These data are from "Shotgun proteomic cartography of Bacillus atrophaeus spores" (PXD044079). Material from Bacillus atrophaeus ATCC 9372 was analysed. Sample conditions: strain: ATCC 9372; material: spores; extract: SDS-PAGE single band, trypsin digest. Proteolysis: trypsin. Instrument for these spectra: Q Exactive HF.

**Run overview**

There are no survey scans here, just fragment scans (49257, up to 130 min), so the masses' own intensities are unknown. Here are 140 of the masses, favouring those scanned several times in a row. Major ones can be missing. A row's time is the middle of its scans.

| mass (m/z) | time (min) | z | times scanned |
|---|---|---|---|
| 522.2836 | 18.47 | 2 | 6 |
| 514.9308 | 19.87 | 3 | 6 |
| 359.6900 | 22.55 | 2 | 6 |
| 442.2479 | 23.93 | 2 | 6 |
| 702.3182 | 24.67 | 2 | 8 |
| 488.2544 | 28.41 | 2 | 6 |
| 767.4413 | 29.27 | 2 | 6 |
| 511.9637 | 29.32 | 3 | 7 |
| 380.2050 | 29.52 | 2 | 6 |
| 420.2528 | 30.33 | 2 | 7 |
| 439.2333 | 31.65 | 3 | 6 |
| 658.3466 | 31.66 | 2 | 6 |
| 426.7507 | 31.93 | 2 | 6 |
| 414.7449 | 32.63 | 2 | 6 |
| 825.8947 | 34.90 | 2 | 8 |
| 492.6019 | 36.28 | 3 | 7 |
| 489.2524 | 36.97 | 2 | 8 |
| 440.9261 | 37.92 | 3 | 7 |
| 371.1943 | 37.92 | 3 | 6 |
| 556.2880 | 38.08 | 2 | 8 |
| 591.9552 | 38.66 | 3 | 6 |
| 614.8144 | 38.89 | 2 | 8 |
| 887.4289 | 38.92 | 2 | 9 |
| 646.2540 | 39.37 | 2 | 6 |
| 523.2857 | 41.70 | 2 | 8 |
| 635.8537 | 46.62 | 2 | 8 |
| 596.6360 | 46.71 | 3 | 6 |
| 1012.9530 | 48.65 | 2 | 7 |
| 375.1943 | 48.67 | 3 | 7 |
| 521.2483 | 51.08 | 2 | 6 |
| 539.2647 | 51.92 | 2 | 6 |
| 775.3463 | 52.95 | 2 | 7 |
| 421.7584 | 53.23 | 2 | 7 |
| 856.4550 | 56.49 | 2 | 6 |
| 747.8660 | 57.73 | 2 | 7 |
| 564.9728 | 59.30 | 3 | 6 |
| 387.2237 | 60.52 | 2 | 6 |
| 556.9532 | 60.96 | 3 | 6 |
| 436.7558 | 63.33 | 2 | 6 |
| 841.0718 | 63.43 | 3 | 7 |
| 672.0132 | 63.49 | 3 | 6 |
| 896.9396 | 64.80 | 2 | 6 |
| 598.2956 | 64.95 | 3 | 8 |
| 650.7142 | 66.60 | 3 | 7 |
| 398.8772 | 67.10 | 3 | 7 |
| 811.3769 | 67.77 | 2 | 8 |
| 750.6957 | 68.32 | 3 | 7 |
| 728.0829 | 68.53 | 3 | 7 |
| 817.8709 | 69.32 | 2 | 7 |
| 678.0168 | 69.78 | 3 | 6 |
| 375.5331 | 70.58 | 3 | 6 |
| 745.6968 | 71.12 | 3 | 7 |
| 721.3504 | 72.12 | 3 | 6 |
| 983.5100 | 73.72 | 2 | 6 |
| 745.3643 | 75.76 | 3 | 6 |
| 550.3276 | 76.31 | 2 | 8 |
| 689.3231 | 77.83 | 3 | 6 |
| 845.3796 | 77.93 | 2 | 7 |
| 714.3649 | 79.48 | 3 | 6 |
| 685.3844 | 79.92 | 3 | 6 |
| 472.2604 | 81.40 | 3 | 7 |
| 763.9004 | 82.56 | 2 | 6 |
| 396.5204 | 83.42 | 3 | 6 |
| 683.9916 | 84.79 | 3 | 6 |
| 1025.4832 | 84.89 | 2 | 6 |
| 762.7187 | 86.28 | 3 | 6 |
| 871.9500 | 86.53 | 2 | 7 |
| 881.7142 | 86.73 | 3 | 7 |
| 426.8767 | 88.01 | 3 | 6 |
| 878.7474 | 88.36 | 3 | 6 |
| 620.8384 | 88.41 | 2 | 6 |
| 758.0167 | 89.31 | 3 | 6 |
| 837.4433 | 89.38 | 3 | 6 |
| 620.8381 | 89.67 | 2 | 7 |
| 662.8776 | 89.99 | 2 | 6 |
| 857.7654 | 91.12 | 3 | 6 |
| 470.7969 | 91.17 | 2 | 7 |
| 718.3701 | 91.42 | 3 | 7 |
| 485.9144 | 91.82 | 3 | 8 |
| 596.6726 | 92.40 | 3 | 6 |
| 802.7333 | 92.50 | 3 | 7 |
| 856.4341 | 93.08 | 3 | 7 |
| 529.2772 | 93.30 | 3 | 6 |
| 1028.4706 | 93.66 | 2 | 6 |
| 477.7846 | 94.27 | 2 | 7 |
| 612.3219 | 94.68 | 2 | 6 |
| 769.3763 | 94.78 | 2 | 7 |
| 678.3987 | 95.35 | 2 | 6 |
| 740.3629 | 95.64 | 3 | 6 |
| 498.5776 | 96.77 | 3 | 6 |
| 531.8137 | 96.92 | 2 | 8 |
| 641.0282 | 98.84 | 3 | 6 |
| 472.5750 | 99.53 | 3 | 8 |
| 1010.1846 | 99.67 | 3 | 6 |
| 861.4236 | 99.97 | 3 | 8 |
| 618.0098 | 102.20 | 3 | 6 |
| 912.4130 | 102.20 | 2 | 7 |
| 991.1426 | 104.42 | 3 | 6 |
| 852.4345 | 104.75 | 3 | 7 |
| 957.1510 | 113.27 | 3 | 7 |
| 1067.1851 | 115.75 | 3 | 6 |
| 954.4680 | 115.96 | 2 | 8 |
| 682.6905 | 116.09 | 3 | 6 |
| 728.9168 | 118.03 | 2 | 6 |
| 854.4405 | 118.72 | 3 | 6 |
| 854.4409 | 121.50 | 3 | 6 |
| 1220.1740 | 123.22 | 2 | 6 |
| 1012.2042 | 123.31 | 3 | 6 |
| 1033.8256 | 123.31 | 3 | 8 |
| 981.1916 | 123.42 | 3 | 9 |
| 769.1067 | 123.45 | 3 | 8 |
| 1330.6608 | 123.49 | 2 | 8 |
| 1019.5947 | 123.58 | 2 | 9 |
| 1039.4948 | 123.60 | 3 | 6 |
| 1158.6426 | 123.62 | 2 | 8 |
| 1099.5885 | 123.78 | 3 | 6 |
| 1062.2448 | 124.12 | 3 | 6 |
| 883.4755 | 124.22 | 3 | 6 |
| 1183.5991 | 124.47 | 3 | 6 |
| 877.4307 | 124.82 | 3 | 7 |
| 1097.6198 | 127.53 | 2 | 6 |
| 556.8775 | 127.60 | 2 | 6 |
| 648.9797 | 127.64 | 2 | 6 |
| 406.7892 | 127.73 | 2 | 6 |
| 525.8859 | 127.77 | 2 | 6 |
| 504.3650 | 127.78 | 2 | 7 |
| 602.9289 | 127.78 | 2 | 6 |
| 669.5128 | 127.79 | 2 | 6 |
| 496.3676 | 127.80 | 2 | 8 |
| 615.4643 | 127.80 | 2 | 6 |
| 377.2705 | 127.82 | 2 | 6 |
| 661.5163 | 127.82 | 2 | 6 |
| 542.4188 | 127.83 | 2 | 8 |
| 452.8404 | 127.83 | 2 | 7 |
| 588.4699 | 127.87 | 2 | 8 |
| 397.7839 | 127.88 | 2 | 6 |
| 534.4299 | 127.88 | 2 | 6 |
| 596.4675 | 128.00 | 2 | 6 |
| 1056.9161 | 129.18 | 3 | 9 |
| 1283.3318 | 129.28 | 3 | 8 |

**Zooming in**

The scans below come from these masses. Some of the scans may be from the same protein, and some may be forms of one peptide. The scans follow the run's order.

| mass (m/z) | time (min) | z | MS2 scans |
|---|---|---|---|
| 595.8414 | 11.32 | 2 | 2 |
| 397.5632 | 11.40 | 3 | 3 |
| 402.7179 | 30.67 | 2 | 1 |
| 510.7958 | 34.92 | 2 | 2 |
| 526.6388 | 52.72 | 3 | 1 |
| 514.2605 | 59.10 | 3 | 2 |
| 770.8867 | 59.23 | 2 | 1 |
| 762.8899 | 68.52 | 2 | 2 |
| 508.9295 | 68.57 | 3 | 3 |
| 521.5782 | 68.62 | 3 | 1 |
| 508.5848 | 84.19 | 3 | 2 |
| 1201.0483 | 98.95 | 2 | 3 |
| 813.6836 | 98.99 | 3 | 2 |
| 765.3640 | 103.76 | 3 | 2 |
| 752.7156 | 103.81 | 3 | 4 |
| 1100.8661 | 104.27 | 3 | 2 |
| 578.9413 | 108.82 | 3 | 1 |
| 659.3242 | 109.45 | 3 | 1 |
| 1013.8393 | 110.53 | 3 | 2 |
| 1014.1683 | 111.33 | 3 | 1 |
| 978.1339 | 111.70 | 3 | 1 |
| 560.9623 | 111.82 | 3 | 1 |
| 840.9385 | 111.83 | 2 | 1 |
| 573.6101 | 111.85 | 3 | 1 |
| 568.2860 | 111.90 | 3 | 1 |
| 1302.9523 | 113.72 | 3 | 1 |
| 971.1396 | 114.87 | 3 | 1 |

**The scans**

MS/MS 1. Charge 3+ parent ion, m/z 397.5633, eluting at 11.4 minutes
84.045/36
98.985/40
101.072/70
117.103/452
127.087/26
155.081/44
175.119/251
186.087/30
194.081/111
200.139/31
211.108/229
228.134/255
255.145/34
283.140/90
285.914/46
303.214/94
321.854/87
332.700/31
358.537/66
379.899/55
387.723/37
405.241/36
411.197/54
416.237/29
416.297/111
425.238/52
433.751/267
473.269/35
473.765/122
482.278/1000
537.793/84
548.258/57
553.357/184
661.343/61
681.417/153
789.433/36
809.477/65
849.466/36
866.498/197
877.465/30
Labelled peaks: imm(Q-17) (84.045); imm(Q) (101.072); internal PG-28 (127.087); internal PG (155.081); y1 (175.119); internal GQ (186.087); a2 (200.139); b2-17 (211.108); b2 (228.134); internal QPG (283.140); y2 (303.214); y8(3+) (321.854); y5-17(2+) (332.700); y6(2+) (405.241); internal QPGQ (411.197); y3 (416.297); y7-17(2+) (425.238); y7(2+) (433.751); y8-17(2+) (473.765); y8(2+) (482.278); y9-17(2+) (537.793); internal PGQQH (548.258); y4 (553.357); internal PGQQHL (661.343); y5 (681.417); y6 (809.477); y7-17 (849.466); y7 (866.498)
Proposed sequence: VQPGQQHLKR, 0.99
From: 1-pyrroline-5-carboxylate dehydrogenase (rocA, A0ABM5M4L2)

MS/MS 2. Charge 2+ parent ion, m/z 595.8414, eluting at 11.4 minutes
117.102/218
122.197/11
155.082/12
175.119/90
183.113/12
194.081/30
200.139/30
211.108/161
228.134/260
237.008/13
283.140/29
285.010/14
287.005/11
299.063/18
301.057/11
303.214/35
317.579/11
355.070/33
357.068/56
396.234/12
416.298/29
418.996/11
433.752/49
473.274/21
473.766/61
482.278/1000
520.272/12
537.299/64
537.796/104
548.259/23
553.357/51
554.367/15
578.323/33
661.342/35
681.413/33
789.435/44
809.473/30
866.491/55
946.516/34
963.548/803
Same neutral mass as scan 1, at another charge and at about the same time. The peaks in common include that scan's y2, y3, y4, y5, y6, y7, y7(2+) and y8(2+).
Labelled peaks: internal PG (155.082); y1 (175.119); a2 (200.139); b2-17 (211.108); b2 (228.134); internal QPG (283.140); y2 (303.214); y3 (416.298); y7(2+) (433.752); y8-17(2+) (473.766); y8(2+) (482.278); y9-17(2+) (537.796); internal PGQQH (548.259); y4 (553.357); internal PGQQHL (661.342); y5 (681.413); y6 (809.473); y7 (866.491); y8-17 (946.516); y8 (963.548)
Proposed sequence: VQPGQQHLKR, 0.99
From: 1-pyrroline-5-carboxylate dehydrogenase (rocA, A0ABM5M4L2)

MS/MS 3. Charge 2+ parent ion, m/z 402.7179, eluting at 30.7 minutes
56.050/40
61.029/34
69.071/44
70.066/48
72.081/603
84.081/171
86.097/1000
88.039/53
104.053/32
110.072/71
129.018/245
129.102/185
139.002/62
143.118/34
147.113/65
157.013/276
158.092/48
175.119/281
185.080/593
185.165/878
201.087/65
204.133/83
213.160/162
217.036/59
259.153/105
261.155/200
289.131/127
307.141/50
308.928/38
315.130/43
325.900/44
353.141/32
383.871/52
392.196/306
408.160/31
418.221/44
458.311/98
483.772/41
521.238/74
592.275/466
Labelled peaks: imm(V) (72.081); imm(K-17) (84.081); imm(L/I) (86.097); imm(M) (104.053); y1-18 (129.102); y1 (147.113); a2 (185.165); internal AE (201.087); y2 (204.133); b2 (213.160); y3 (261.155); y4 (392.196); y5 (521.238); y6 (592.275)
Proposed sequence: VIAEMGGK, 0.99
From: 1-pyrroline-5-carboxylate dehydrogenase (rocA, A0ABM5M4L2)

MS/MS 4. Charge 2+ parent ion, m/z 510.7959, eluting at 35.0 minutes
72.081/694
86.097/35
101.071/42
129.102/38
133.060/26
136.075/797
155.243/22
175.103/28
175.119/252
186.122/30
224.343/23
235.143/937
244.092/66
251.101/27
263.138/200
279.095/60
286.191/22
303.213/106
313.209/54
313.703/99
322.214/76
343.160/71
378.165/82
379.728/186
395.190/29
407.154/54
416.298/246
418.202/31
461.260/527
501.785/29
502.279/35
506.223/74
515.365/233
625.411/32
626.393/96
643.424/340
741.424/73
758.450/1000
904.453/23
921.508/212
Labelled peaks: imm(V) (72.081); imm(L/I) (86.097); imm(Q) (101.071); imm(Y) (136.075); y1 (175.119); a2 (235.143); internal DQ (244.092); internal YD-28 (251.101); b2 (263.138); internal YD (279.095); y2 (303.213); y5-17(2+) (313.703); y5(2+) (322.214); internal DQV (343.160); b3 (378.165); y6(2+) (379.728); internal YDQ (407.154); y3 (416.298); y7(2+) (461.260); precursor-18(2+) (501.785); precursor-17(2+) (502.279); b4 (506.223); y4 (515.365); y5-17 (626.393); y5 (643.424); y6-17 (741.424); y6 (758.450); y7 (921.508)
Proposed sequence: VYDQVLKR, 0.99
From: 1-pyrroline-5-carboxylate dehydrogenase (rocA, A0ABM5M4L2)

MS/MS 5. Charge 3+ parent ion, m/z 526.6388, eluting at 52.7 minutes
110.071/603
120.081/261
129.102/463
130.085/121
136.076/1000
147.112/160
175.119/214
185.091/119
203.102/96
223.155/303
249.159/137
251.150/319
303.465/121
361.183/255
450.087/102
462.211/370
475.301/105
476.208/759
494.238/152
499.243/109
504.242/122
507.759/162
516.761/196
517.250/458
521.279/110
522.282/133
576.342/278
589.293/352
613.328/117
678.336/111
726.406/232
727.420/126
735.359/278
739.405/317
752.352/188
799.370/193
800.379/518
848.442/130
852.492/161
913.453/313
Labelled peaks: y1-18 (129.102); y1-17 (130.085); imm(Y) (136.076); y1 (147.112); y4 (475.301); y5 (576.342); b6 (613.328); b7 (726.406); y6 (739.405); y7 (852.492)
Proposed sequence: NKLEAGIIYTATRK, 0.90
From: DNA helicase RecQ (BATR1942_08295, A0ABM5LY28)

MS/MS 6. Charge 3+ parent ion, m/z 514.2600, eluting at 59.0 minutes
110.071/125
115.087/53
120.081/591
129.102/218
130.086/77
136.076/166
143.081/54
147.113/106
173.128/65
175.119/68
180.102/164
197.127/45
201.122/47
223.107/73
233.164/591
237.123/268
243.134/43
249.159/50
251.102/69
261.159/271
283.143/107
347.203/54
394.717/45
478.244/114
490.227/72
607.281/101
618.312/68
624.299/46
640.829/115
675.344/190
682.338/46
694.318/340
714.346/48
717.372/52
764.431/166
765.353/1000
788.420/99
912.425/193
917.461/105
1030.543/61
Labelled peaks: imm(Y) (136.076); y1 (175.119); b2-64 (197.127); y7(2+) (394.717); y4 (490.227); y5 (618.312); b5 (624.299); y11(2+) (640.829); y6 (675.344); y12(2+) (714.346); y7 (788.420); y8 (917.461); y9 (1030.543)
Proposed sequence: IM[+15.9949]SYIEIGKEEGR, 0.99
From: 1-pyrroline-5-carboxylate dehydrogenase (rocA, A0ABM5M4L2)

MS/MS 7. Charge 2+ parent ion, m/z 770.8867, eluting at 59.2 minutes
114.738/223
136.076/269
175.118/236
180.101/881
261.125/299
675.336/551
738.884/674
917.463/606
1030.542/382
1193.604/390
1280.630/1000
The same neutral mass as scan 6, at another charge and at about the same time. Shared peaks include scan 6's y1, y6, y8 and y9.
Labelled peaks: imm(Y) (136.076); y1 (175.118); b2 (261.125); y6 (675.336); precursor-64(2+) (738.884); y8 (917.463); y9 (1030.542); y10 (1193.604); y11 (1280.630)
Proposed sequence: IM[+15.9949]SYIEIGKEEGR, 0.99
From: 1-pyrroline-5-carboxylate dehydrogenase (rocA, A0ABM5M4L2)

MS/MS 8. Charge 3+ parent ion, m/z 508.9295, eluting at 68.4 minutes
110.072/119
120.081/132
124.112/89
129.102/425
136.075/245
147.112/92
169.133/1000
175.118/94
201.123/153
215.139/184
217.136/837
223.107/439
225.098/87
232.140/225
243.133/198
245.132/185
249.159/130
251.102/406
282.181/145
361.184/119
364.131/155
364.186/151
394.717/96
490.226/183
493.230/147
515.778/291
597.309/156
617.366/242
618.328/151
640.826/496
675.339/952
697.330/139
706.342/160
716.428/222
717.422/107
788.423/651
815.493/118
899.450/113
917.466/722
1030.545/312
Against scan 6, the neutral mass is about 15.99 Da lighter. Recurring here: scan 6's y1, y4, y6, y7, y7(2+), y8, y9 and y11(2+). Moved by the same mass, divided by the ion's charge: that scan's y12(2+) to 706.342.
Labelled peaks: imm(Y) (136.075); y1 (175.118); internal IE-28 (215.139); a2 (217.136); internal SY-28 (223.107); y2 (232.140); internal IE (243.133); b2 (245.132); internal SY (251.102); y3 (361.184); internal SYI (364.186); y7(2+) (394.717); y4 (490.226); internal SYIE (493.230); y9(2+) (515.778); y10(2+) (597.309); y11(2+) (640.826); y6 (675.339); y12(2+) (706.342); y7 (788.423); y8-18 (899.450); y8 (917.466); y9 (1030.545)
Proposed sequence: IMSYIEIGKEEGR, 0.99
From: 1-pyrroline-5-carboxylate dehydrogenase (rocA, A0ABM5M4L2)

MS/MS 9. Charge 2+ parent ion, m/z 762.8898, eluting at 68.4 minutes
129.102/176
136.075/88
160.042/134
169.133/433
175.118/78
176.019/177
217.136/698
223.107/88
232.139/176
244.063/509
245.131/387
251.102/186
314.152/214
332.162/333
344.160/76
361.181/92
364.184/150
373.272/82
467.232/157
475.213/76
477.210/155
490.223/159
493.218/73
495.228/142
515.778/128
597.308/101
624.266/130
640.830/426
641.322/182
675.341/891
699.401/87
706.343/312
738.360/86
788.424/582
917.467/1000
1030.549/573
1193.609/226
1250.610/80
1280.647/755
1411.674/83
The same neutral mass as scan 8, in a different charge state and at about the same time. Recurring here: scan 8's y6, y7, y8, y9, y9(2+), y10(2+), y11(2+) and y12(2+).
Labelled peaks: imm(Y) (136.075); y1 (175.118); a2 (217.136); internal SY-28 (223.107); y2 (232.139); b2 (245.131); internal SY (251.102); b3-18 (314.152); b3 (332.162); y3-17 (344.160); y3 (361.181); internal SYI (364.184); a4 (467.232); b4-18 (477.210); y4 (490.223); b4 (495.228); y9(2+) (515.778); y10(2+) (597.308); y11(2+) (640.830); y6 (675.341); y12(2+) (706.343); y7 (788.424); y8 (917.467); y9 (1030.549); y10 (1193.609); y11 (1280.647); y12 (1411.674)
Proposed sequence: IMSYIEIGKEEGR, 0.99
From: 1-pyrroline-5-carboxylate dehydrogenase (rocA, A0ABM5M4L2)

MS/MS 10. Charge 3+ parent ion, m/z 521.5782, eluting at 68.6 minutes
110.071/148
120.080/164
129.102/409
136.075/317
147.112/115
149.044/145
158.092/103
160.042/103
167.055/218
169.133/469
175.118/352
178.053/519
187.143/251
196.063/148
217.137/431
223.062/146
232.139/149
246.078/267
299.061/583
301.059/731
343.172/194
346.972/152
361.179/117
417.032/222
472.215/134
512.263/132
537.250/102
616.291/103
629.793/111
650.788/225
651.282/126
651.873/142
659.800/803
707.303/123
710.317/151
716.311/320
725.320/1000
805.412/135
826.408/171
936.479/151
Against scan 8, the neutral mass is about 37.95 Da heavier. The peaks in common include scan 8's y1, y2 and y3. Shifted by that mass, divided by the ion's charge: scan 8's y10(2+) to 616.291, y11(2+) to 659.800, y12(2+) to 725.320.
Labelled peaks: imm(Y) (136.075); y1-17 (158.092); y1 (175.118); a2 (217.137); y2 (232.139); y3-18 (343.172); y3 (361.179); y4-18 (472.215); b9(2+) (537.250); y10(2+) (616.291); y11-18(2+) (650.788); y11-17(2+) (651.282); y11(2+) (659.800); y12-18(2+) (716.311); y12(2+) (725.320)
Proposed sequence: IMSYIEIGKEEGR, carrying a calcium ion in place of two protons (+37.947 Da) at an undetermined site, 0.90
From: 1-pyrroline-5-carboxylate dehydrogenase (rocA, A0ABM5M4L2)

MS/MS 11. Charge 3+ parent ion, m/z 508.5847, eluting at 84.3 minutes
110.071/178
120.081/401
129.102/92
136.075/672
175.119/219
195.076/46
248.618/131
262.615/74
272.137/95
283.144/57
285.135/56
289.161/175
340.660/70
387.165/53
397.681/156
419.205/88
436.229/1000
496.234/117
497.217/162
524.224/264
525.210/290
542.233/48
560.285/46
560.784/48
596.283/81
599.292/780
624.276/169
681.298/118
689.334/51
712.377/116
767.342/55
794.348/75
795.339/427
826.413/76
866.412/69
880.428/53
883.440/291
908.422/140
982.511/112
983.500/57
Labelled peaks: imm(H) (110.071); imm(F) (120.081); imm(Y) (136.075); y1 (175.119); b4-18(2+) (262.615); y2-17 (272.137); internal FH (285.135); y2 (289.161); b6-18(2+) (340.660); b3-18 (387.165); b7-18(2+) (397.681); y3-17 (419.205); y3 (436.229); b4-18 (524.224); b4-17 (525.210); b4 (542.233); y9(2+) (560.285); y9(2+)+i (560.784); y4 (599.292); b5-17 (624.276); b6-17 (681.298); y11-18(2+) (689.334); y5 (712.377); b7-18 (794.348); b7-17 (795.339); y6 (826.413); y7-17 (866.412); y7 (883.440); b8-17 (908.422); y8 (982.511)
Proposed sequence: QEFHVGNLYFNR, 0.99
From: 1-pyrroline-5-carboxylate dehydrogenase (rocA, A0ABM5M4L2)

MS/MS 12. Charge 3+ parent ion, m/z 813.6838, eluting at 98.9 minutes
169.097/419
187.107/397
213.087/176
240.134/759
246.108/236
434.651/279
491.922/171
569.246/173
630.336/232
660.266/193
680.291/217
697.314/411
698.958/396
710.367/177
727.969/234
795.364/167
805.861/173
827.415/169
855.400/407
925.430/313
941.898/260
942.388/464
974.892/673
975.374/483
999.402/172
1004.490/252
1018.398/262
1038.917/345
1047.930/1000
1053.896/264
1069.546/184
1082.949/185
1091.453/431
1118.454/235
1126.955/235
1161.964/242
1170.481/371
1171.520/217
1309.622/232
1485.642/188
Labelled peaks: b2-18 (169.097); b2 (187.107); internal PD (213.087); b3-18 (240.134); internal SAS (246.108); y5 (569.246); y6-17 (680.291); y6 (697.314); y20(3+) (727.969); y8 (925.430); y17(2+) (941.898); y18(2+) (999.402); y19-18(2+) (1038.917); y19(2+) (1047.930); y20-17(2+) (1082.949); y20(2+) (1091.453); y21-17(2+) (1118.454); y21(2+) (1126.955); y22-17(2+) (1161.964); y22(2+) (1170.481); y12 (1309.622)
Proposed sequence: VSASPDSADVYMGPVIDQGSYDK plus a calcium ion in place of two protons (+37.947 Da), site not determined, 0.40
From: 1-pyrroline-5-carboxylate dehydrogenase (rocA, A0ABM5M4L2), if the peptide is right

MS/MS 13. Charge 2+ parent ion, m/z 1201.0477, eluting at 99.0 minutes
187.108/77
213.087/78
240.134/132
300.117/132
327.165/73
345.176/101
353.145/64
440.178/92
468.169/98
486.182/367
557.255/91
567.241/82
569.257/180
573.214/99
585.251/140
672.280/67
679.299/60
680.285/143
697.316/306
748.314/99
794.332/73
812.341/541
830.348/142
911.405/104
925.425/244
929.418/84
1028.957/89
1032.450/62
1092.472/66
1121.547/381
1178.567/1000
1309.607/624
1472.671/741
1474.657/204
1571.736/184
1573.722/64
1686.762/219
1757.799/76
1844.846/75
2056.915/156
Labelled peaks: b2 (187.108); internal PD (213.087); b3-18 (240.134); internal SPD (300.117); b4-18 (327.165); b4 (345.176); internal PDSAD (486.182); b6 (557.255); y5 (569.257); internal PDSADV (585.251); y6-18 (679.299); y6-17 (680.285); y6 (697.316); y7-18 (794.332); y7 (812.341); b9 (830.348); b10-18 (911.405); y8 (925.425); b10 (929.418); y19(2+) (1028.957); b11 (1092.472); y10 (1121.547); y11 (1178.567); y12 (1309.607); y13 (1472.671); y14 (1571.736); y15 (1686.762); y16 (1757.799); y17 (1844.846); y19 (2056.915)
Proposed sequence: VSASPDSADVYMGPVIDQGSYDK, 0.99
From: 1-pyrroline-5-carboxylate dehydrogenase (rocA, A0ABM5M4L2)

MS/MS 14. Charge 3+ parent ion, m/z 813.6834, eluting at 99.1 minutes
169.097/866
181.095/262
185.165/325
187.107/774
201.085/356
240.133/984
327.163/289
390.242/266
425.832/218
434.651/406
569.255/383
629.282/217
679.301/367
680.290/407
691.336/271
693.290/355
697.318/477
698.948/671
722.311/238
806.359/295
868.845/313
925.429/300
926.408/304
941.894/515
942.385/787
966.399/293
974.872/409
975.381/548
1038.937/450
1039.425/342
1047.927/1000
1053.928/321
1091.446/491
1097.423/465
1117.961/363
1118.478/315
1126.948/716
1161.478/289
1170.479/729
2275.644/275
Labelled peaks: b2-18 (169.097); b2 (187.107); b3-18 (240.133); b4-18 (327.163); y5 (569.255); y6-18 (679.301); y6-17 (680.290); y6 (697.318); y8 (925.429); y17(2+) (941.894); y19-18(2+) (1038.937); y19-17(2+) (1039.425); y19(2+) (1047.927); y20(2+) (1091.446); y21-18(2+) (1117.961); y21(2+) (1126.948); y22-18(2+) (1161.478); y22(2+) (1170.479)
Proposed sequence: VSASPDSADVYMGPVIDQGSYDK and a calcium ion in place of two protons (+37.947 Da), position not fixed by the fragments, 0.40
From: 1-pyrroline-5-carboxylate dehydrogenase (rocA, A0ABM5M4L2), if the peptide is right

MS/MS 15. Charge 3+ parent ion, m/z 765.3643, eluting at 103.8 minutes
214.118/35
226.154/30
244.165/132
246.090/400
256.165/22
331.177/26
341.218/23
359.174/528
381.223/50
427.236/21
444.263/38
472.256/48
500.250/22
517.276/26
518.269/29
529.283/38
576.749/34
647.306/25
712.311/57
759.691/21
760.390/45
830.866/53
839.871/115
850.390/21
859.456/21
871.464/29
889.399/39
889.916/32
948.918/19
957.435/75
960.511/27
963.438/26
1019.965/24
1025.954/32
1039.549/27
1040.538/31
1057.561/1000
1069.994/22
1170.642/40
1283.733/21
Labelled peaks: y2-18 (226.154); y2 (244.165); b3 (256.165); y3 (381.223); y7-18(2+) (427.236); b5-17 (500.250); b5 (517.276); precursor-17(3+) (759.691); y16-18(2+) (830.866); y16(2+) (839.871); y7 (871.464); y17(2+) (889.399); y19(2+) (1019.965); b20(2+) (1025.954)
Proposed sequence: GVVNFVPGSGAEVGDYLVDHPK, carrying a calcium ion in place of two protons (+37.947 Da) at an undetermined site, 0.40
From: 1-pyrroline-5-carboxylate dehydrogenase (rocA, A0ABM5M4L2), if the peptide is right

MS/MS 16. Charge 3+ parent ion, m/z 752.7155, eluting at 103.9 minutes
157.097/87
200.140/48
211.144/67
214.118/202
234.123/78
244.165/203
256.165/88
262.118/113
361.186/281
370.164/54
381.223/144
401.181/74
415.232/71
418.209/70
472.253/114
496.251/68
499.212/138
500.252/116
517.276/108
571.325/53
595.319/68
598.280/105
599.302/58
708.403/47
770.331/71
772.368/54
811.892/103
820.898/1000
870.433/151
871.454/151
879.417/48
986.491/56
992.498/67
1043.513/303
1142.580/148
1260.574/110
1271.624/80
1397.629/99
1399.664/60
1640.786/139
Labelled peaks: b2 (157.097); internal VN (214.118); internal NF-28 (234.123); y2 (244.165); b3 (256.165); internal NF (262.118); internal VNF (361.186); y3 (381.223); y4 (496.251); internal PGSGAE (499.212); b5-17 (500.252); b5 (517.276); y5 (595.319); y6 (708.403); y15(2+) (772.368); y16-18(2+) (811.892); y16(2+) (820.898); y17(2+) (870.433); y8 (986.491); y9 (1043.513); y10 (1142.580); y11 (1271.624); y16 (1640.786)
Proposed sequence: GVVNFVPGSGAEVGDYLVDHPK, 0.99
From: 1-pyrroline-5-carboxylate dehydrogenase (rocA, A0ABM5M4L2)

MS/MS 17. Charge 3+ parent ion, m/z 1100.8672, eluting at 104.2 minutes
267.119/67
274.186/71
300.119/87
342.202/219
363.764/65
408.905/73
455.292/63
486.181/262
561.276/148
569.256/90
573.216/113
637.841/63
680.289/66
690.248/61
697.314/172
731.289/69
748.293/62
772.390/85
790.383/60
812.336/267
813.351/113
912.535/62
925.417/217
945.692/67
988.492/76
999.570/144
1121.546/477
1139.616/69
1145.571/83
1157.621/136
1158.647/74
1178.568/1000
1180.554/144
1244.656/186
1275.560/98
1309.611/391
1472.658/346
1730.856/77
Relative to scan 13, the neutral mass is about 899.50 Da heavier. Shared peaks include that scan's y5, y6, y7, y8, y10, y11, y12 and y13. Moved by the same mass: that scan's b4 to 1244.656 (b12 here).
Labelled peaks: internal SPD (300.119); b3 (342.202); b4 (455.292); internal PDSAD (486.181); y10(2+) (561.276); y5 (569.256); y6-17 (680.289); y6 (697.314); b15(2+) (772.390); y7 (812.336); y8 (925.417); b9 (999.570); y10 (1121.546); b11-18 (1139.616); b11 (1157.621); y11 (1178.568); b12 (1244.656); y12 (1309.611); y13 (1472.658)
Proposed sequence: VIEITESKVSASPDSADVYMGPVIDQGSYDK, 0.90
From: 1-pyrroline-5-carboxylate dehydrogenase (rocA, A0ABM5M4L2)

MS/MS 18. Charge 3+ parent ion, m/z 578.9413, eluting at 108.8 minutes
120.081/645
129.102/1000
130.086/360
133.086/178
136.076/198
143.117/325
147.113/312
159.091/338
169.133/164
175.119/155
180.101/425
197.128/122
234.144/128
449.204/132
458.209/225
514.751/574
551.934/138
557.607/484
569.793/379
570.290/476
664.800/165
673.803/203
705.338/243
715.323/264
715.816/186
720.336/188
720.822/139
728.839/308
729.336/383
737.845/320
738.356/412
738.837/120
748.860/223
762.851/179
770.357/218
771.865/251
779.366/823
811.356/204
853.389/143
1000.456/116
Labelled peaks: nothing assigned
Proposed sequence: not identified

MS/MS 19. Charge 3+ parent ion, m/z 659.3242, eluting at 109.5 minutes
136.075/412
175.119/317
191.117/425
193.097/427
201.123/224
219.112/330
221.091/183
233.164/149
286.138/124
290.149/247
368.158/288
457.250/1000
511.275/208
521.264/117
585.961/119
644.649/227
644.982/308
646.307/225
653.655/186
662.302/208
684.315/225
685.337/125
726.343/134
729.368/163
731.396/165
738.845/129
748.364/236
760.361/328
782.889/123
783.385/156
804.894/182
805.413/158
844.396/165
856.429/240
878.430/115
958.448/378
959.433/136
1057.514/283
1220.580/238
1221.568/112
Labelled peaks: imm(Y) (136.075); y1 (175.119); internal FA-28 (191.117); a2 (193.097); internal FA (219.112); b2 (221.091); b3 (368.158); y4 (457.250); y15(3+) (585.961); b11(2+) (646.307); precursor-17(3+) (653.655); y12(2+) (684.315); y13(2+) (748.364); b13(2+) (760.361); y14(2+) (804.894); y15(2+) (878.430)
Proposed sequence: GYFIKPTIFADLDPNAR plus a calcium ion in place of two protons (+37.947 Da), site not determined, 0.40
From: 1-pyrroline-5-carboxylate dehydrogenase (rocA, A0ABM5M4L2), if the peptide is right

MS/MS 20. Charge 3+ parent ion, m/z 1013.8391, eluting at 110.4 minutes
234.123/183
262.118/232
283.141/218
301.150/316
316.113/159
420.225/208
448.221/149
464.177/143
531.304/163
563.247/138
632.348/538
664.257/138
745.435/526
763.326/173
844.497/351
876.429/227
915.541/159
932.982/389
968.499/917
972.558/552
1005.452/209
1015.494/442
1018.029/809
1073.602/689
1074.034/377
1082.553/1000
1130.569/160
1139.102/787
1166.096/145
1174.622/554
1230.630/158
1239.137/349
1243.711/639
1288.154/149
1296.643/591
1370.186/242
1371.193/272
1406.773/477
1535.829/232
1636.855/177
Labelled peaks: internal NF-28 (234.123); internal NF (262.118); b3-18 (283.141); b3 (301.150); internal DEA (316.113); a4 (420.225); b4 (448.221); internal SNFD (464.177); y4 (531.304); b5 (563.247); y5 (632.348); y6 (745.435); b7 (763.326); y7 (844.497); y8 (915.541); y17(2+) (932.982); y18(2+) (968.499); y9 (972.558); b9 (1005.452); y19(2+) (1018.029); y10 (1073.602); y20-17(2+) (1074.034); y20(2+) (1082.553); y21-17(2+) (1130.569); y21(2+) (1139.102); y22-17(2+) (1166.096); y22(2+) (1174.622); y23-17(2+) (1230.630); y23(2+) (1239.137); y12 (1243.711); y24-17(2+) (1288.154); y24(2+) (1296.643); y25(2+) (1370.186); y13 (1406.773); y14 (1535.829); y15 (1636.855)
Proposed sequence: VSNFDEALEVANNTEYGLTGAVITNNRK, 0.99
From: 1-pyrroline-5-carboxylate dehydrogenase (rocA, A0ABM5M4L2)

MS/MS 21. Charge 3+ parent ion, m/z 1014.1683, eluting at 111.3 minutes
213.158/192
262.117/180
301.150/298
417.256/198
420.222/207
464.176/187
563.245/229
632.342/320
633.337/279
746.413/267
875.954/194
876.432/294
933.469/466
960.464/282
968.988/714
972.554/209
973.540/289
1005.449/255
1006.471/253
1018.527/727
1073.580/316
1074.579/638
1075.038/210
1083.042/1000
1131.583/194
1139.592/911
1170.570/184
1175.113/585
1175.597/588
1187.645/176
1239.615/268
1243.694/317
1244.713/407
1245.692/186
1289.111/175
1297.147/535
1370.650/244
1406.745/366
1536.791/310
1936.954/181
Compared with scan 20, this peptide measures about 0.99 Da heavier. Shared peaks include scan 20's b3, b5 and b9. Moved by the same mass: scan 20's y5 to 633.337, y6 to 746.413, y9 to 973.540, y10 to 1074.579, y12 to 1244.713.
Labelled peaks: internal VI (213.158); internal NF (262.117); b3 (301.150); y3 (417.256); internal SNFD (464.176); b5 (563.245); y5 (633.337); y6 (746.413); y17(2+) (933.469); y18-17(2+) (960.464); y18(2+) (968.988); y9 (973.540); b9 (1005.449); y19(2+) (1018.527); y10 (1074.579); y20(2+) (1083.042); y21(2+) (1139.592); y22(2+) (1175.113); y23(2+) (1239.615); y12 (1244.713); y24(2+) (1297.147); y25(2+) (1370.650); y14 (1536.791); y18 (1936.954)
Proposed sequence: VSNFDEALEVANNTEYGLTGAVITN[+0.9840]NRK, 0.95
From: 1-pyrroline-5-carboxylate dehydrogenase (rocA, A0ABM5M4L2)

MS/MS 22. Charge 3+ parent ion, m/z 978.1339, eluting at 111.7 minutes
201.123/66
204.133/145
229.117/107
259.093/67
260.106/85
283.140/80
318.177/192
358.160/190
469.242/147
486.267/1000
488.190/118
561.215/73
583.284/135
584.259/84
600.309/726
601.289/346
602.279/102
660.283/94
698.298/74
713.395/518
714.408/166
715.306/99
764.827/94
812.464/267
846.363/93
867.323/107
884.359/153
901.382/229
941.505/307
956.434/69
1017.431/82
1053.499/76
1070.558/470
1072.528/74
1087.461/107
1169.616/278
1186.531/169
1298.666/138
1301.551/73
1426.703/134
Labelled peaks: nothing assigned
Proposed sequence: unknown

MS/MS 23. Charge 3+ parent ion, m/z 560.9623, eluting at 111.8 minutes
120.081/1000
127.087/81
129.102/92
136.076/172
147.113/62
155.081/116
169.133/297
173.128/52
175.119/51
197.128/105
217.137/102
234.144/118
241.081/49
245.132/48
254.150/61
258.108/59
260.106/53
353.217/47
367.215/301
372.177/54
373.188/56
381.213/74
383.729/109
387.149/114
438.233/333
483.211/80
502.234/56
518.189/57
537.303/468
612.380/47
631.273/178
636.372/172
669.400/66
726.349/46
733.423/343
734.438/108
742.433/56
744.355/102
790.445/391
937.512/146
Labelled peaks: imm(F) (120.081); internal GP-28 (127.087); y1-18 (129.102); y1 (147.113); internal GP (155.081); internal PV-28 (169.133); internal PV (197.128); a2 (217.137); y2 (234.144); b2 (245.132); internal GPV (254.150); internal QE (258.108); internal MQ (260.106); internal GPVV (353.217); y7(2+) (367.215); internal EEI (372.177); b3 (373.188); y3 (381.213); internal QEE (387.149); y4 (438.233); b4 (502.234); internal MQEE (518.189); y5 (537.303); b5 (631.273); y6 (636.372); b6-18 (726.349); y7 (733.423); b6 (744.355); y8 (790.445); y9 (937.512)
Proposed sequence: LMQEEIFGPVVGFSK, 0.99
From: 1-pyrroline-5-carboxylate dehydrogenase (rocA, A0ABM5M4L2)

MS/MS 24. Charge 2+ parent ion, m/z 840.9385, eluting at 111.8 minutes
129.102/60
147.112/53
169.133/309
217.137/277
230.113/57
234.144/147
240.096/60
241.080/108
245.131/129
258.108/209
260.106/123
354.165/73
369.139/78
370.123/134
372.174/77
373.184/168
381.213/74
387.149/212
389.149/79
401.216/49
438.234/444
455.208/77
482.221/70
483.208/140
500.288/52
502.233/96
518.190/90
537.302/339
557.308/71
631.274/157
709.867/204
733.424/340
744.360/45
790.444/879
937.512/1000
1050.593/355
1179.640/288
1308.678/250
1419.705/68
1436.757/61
Same neutral mass as scan 23, at another charge and at about the same time. Shared peaks include scan 23's y1, y2, y3, y4, y5, y7, y8 and y9.
Labelled peaks: y1-18 (129.102); y1 (147.112); a2 (217.137); internal QE-28 (230.113); y2 (234.144); internal QE-18 (240.096); b2 (245.131); internal QE (258.108); internal MQ (260.106); internal EEI-18 (354.165); internal QEE-18 (369.139); internal EEI (372.174); b3 (373.184); y3 (381.213); internal QEE (387.149); internal MQE (389.149); internal FGPV (401.216); y4 (438.234); internal PVVGF (500.288); b4 (502.233); internal MQEE (518.190); y5 (537.302); b5 (631.274); y13-18(2+) (709.867); y7 (733.424); b6 (744.360); y8 (790.444); y9 (937.512); y10 (1050.593); y11 (1179.640); y12 (1308.678); y13-17 (1419.705)
Proposed sequence: LMQEEIFGPVVGFSK, 0.99
From: 1-pyrroline-5-carboxylate dehydrogenase (rocA, A0ABM5M4L2)

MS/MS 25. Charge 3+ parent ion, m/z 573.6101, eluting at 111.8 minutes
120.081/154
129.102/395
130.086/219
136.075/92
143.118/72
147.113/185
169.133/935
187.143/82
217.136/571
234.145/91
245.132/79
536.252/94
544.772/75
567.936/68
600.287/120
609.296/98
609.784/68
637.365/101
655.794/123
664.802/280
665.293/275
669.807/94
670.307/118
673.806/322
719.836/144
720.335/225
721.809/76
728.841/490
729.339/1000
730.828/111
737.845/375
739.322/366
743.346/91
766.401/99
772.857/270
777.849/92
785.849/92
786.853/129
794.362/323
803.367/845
Labelled peaks: imm(F) (120.081); y1-18 (129.102); y1-17 (130.086); y1 (147.113); a2 (217.136); y2 (234.145); b2 (245.132); precursor-17(3+) (567.936); y11-18(2+) (600.287); y11(2+) (609.296); y13-18(2+) (728.841); y13-17(2+) (729.339); y13(2+) (737.845); y14-18(2+) (794.362); y14(2+) (803.367)
Proposed sequence: LMQEEIFGPVVGFSK with a calcium ion in place of two protons (+37.947 Da); the site is not settled, 0.40
From: 1-pyrroline-5-carboxylate dehydrogenase (rocA, A0ABM5M4L2), if the peptide is right

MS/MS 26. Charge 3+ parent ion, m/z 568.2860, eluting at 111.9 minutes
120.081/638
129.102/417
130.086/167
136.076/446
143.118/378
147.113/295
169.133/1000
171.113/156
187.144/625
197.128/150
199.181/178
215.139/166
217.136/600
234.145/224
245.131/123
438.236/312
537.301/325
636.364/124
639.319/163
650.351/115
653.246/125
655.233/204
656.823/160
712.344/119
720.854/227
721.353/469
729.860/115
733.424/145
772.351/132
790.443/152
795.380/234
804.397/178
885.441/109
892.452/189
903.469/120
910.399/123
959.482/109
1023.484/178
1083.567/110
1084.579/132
Compared with scan 23, this peptide measures about 21.97 Da heavier. Shared peaks include scan 23's b2, y1, y2, y4, y5, y6, y7 and y8. Shifted by that mass: scan 23's b5 to 653.246.
Labelled peaks: imm(F) (120.081); y1-18 (129.102); y1-17 (130.086); y1 (147.113); internal PV-28 (169.133); internal PV (197.128); a2 (217.136); y2 (234.145); b2 (245.131); y4 (438.236); y5 (537.301); y6 (636.364); b5 (653.246); y12-18(2+) (656.823); y13-18(2+) (720.854); y13-17(2+) (721.353); y13(2+) (729.860); y7 (733.424); y8 (790.443); y14(2+) (795.380)
Proposed sequence: LMQEEIFGPVVGFSK + a sodium ion in place of a proton (+21.982 Da) (site open), 0.90
From: 1-pyrroline-5-carboxylate dehydrogenase (rocA, A0ABM5M4L2)

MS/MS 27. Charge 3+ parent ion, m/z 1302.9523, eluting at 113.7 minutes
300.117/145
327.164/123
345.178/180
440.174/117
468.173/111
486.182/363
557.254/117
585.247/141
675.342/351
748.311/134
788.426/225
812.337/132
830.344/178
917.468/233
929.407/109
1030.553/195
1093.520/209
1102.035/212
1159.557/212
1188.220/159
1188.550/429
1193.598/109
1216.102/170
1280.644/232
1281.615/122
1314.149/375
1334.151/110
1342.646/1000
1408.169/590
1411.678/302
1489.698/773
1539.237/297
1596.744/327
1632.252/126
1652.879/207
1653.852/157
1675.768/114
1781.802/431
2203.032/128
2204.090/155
Against scan 13, this peptide measures about 1505.75 Da heavier. The peaks in common include scan 13's b4, b6, b9 and b10. Shifted by that mass, divided by the ion's charge: scan 13's y6 to 2203.032 (y19 here), y19(2+) to 1781.802 (y32(2+) here).
Labelled peaks: internal SPD (300.117); b4-18 (327.164); b4 (345.178); internal PDSAD (486.182); b6 (557.254); internal PDSADV (585.247); y6 (675.342); y7 (788.426); b9-18 (812.337); b9 (830.344); y8 (917.468); b10 (929.407); y9 (1030.553); y19-17(2+) (1093.520); y19(2+) (1102.035); y20(2+) (1159.557); y10 (1193.598); y21(2+) (1216.102); y11 (1280.644); y23(2+) (1314.149); y24-17(2+) (1334.151); y24(2+) (1342.646); y25(2+) (1408.169); y12 (1411.678); y26(2+) (1489.698); y27(2+) (1539.237); y28(2+) (1596.744); y29(2+) (1632.252); y14 (1652.879); y30(2+) (1675.768); y32(2+) (1781.802); y19 (2203.032)
Proposed sequence: VSASPDSADVYMGPVIDQGSYDKIMSYIEIGKEEGR, 0.99
From: 1-pyrroline-5-carboxylate dehydrogenase (rocA, A0ABM5M4L2)

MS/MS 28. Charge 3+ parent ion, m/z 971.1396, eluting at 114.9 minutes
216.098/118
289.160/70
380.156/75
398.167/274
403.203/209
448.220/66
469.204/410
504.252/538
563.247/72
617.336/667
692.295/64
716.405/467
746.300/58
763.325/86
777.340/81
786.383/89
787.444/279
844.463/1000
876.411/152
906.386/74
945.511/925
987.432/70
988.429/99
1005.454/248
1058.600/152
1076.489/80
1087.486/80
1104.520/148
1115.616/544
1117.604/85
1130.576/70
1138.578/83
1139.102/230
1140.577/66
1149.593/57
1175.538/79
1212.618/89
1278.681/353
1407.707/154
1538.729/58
Against scan 20, this peptide measures about 128.10 Da lighter. Recurring here: that scan's b4, b5, b7 and b9. Shifted by that mass: that scan's y4 to 403.203 (y3 here), y5 to 504.252 (y4 here), y6 to 617.336 (y5 here), y7 to 716.405 (y6 here), y8 to 787.444 (y7 here).
Labelled peaks: internal NT (216.098); y2 (289.160); y3 (403.203); b4 (448.220); y4 (504.252); b5 (563.247); y5 (617.336); b6 (692.295); y6 (716.405); b7-17 (746.300); b7 (763.325); y7 (787.444); y8 (844.463); b8 (876.411); y9 (945.511); b9-17 (988.429); b9 (1005.454); y10 (1058.600); b10-17 (1087.486); b10 (1104.520); y11 (1115.616); y12 (1278.681)
Proposed sequence: VSNFDEALEVANNTEYGLTGAVITNNR, 0.99
From: 1-pyrroline-5-carboxylate dehydrogenase (rocA, A0ABM5M4L2)

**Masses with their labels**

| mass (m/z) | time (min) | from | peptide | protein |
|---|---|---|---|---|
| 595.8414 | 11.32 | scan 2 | VQPGQQHLKR | rocA |
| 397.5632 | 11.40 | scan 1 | VQPGQQHLKR | rocA |
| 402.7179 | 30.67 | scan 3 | VIAEMGGK | rocA |
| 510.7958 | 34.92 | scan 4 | VYDQVLKR | rocA |
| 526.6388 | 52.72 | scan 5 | NKLEAGIIYTATRK | DNA helicase RecQ (A0ABM5LY28) |
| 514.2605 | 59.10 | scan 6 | IM[+15.9949]SYIEIGKEEGR | rocA |
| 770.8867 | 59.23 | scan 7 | IM[+15.9949]SYIEIGKEEGR | rocA |
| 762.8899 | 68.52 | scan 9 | IMSYIEIGKEEGR | rocA |
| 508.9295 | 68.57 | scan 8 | IMSYIEIGKEEGR | rocA |
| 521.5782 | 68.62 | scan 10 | IMSYIEIGKEEGR and a calcium ion in place of two protons (+37.947 Da), position not fixed by the fragments | rocA |
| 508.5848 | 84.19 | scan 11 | QEFHVGNLYFNR | rocA |
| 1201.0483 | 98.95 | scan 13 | VSASPDSADVYMGPVIDQGSYDK | rocA |
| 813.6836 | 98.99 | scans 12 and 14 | VSASPDSADVYMGPVIDQGSYDK plus a calcium ion in place of two protons (+37.947 Da), site not determined (only a guess) | rocA, if the peptide is right |
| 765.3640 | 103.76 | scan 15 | GVVNFVPGSGAEVGDYLVDHPK plus a calcium ion in place of two protons (+37.947 Da), site not determined (only a guess) | rocA, if the peptide is right |
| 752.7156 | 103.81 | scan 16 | GVVNFVPGSGAEVGDYLVDHPK | rocA |
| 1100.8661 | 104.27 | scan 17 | VIEITESKVSASPDSADVYMGPVIDQGSYDK | rocA |
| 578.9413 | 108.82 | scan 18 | no label | - |
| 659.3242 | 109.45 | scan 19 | GYFIKPTIFADLDPNAR and a calcium ion in place of two protons (+37.947 Da), position not fixed by the fragments (only a guess) | rocA, if the peptide is right |
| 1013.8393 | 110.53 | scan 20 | VSNFDEALEVANNTEYGLTGAVITNNRK | rocA |
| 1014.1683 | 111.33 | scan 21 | VSNFDEALEVANNTEYGLTGAVITN[+0.9840]NRK | rocA |
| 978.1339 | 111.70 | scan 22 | no label | - |
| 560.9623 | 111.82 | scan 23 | LMQEEIFGPVVGFSK | rocA |
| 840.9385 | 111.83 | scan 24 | LMQEEIFGPVVGFSK | rocA |
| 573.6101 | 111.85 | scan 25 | LMQEEIFGPVVGFSK + a calcium ion in place of two protons (+37.947 Da) (site open) (only a guess) | rocA, if the peptide is right |
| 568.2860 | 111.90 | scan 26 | LMQEEIFGPVVGFSK + a sodium ion in place of a proton (+21.982 Da) (site open) | rocA |
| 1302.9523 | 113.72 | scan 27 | VSASPDSADVYMGPVIDQGSYDKIMSYIEIGKEEGR | rocA |
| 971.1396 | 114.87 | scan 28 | VSNFDEALEVANNTEYGLTGAVITNNR | rocA |

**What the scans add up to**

- Scans 1, 2, 3, 4, 6, 7, 8, 9, 10, 11, 13, 16, 17, 20, 21, 23, 24, 26, 27 and 28: 12 peptides of 1-pyrroline-5-carboxylate dehydrogenase (rocA, A0ABM5M4L2). These scans cover residues 229-250, 273-290, 332-383, 412-454 and 461-472 of its 515 residues. Scans 12, 14, 15, 19 and 25 may belong here too.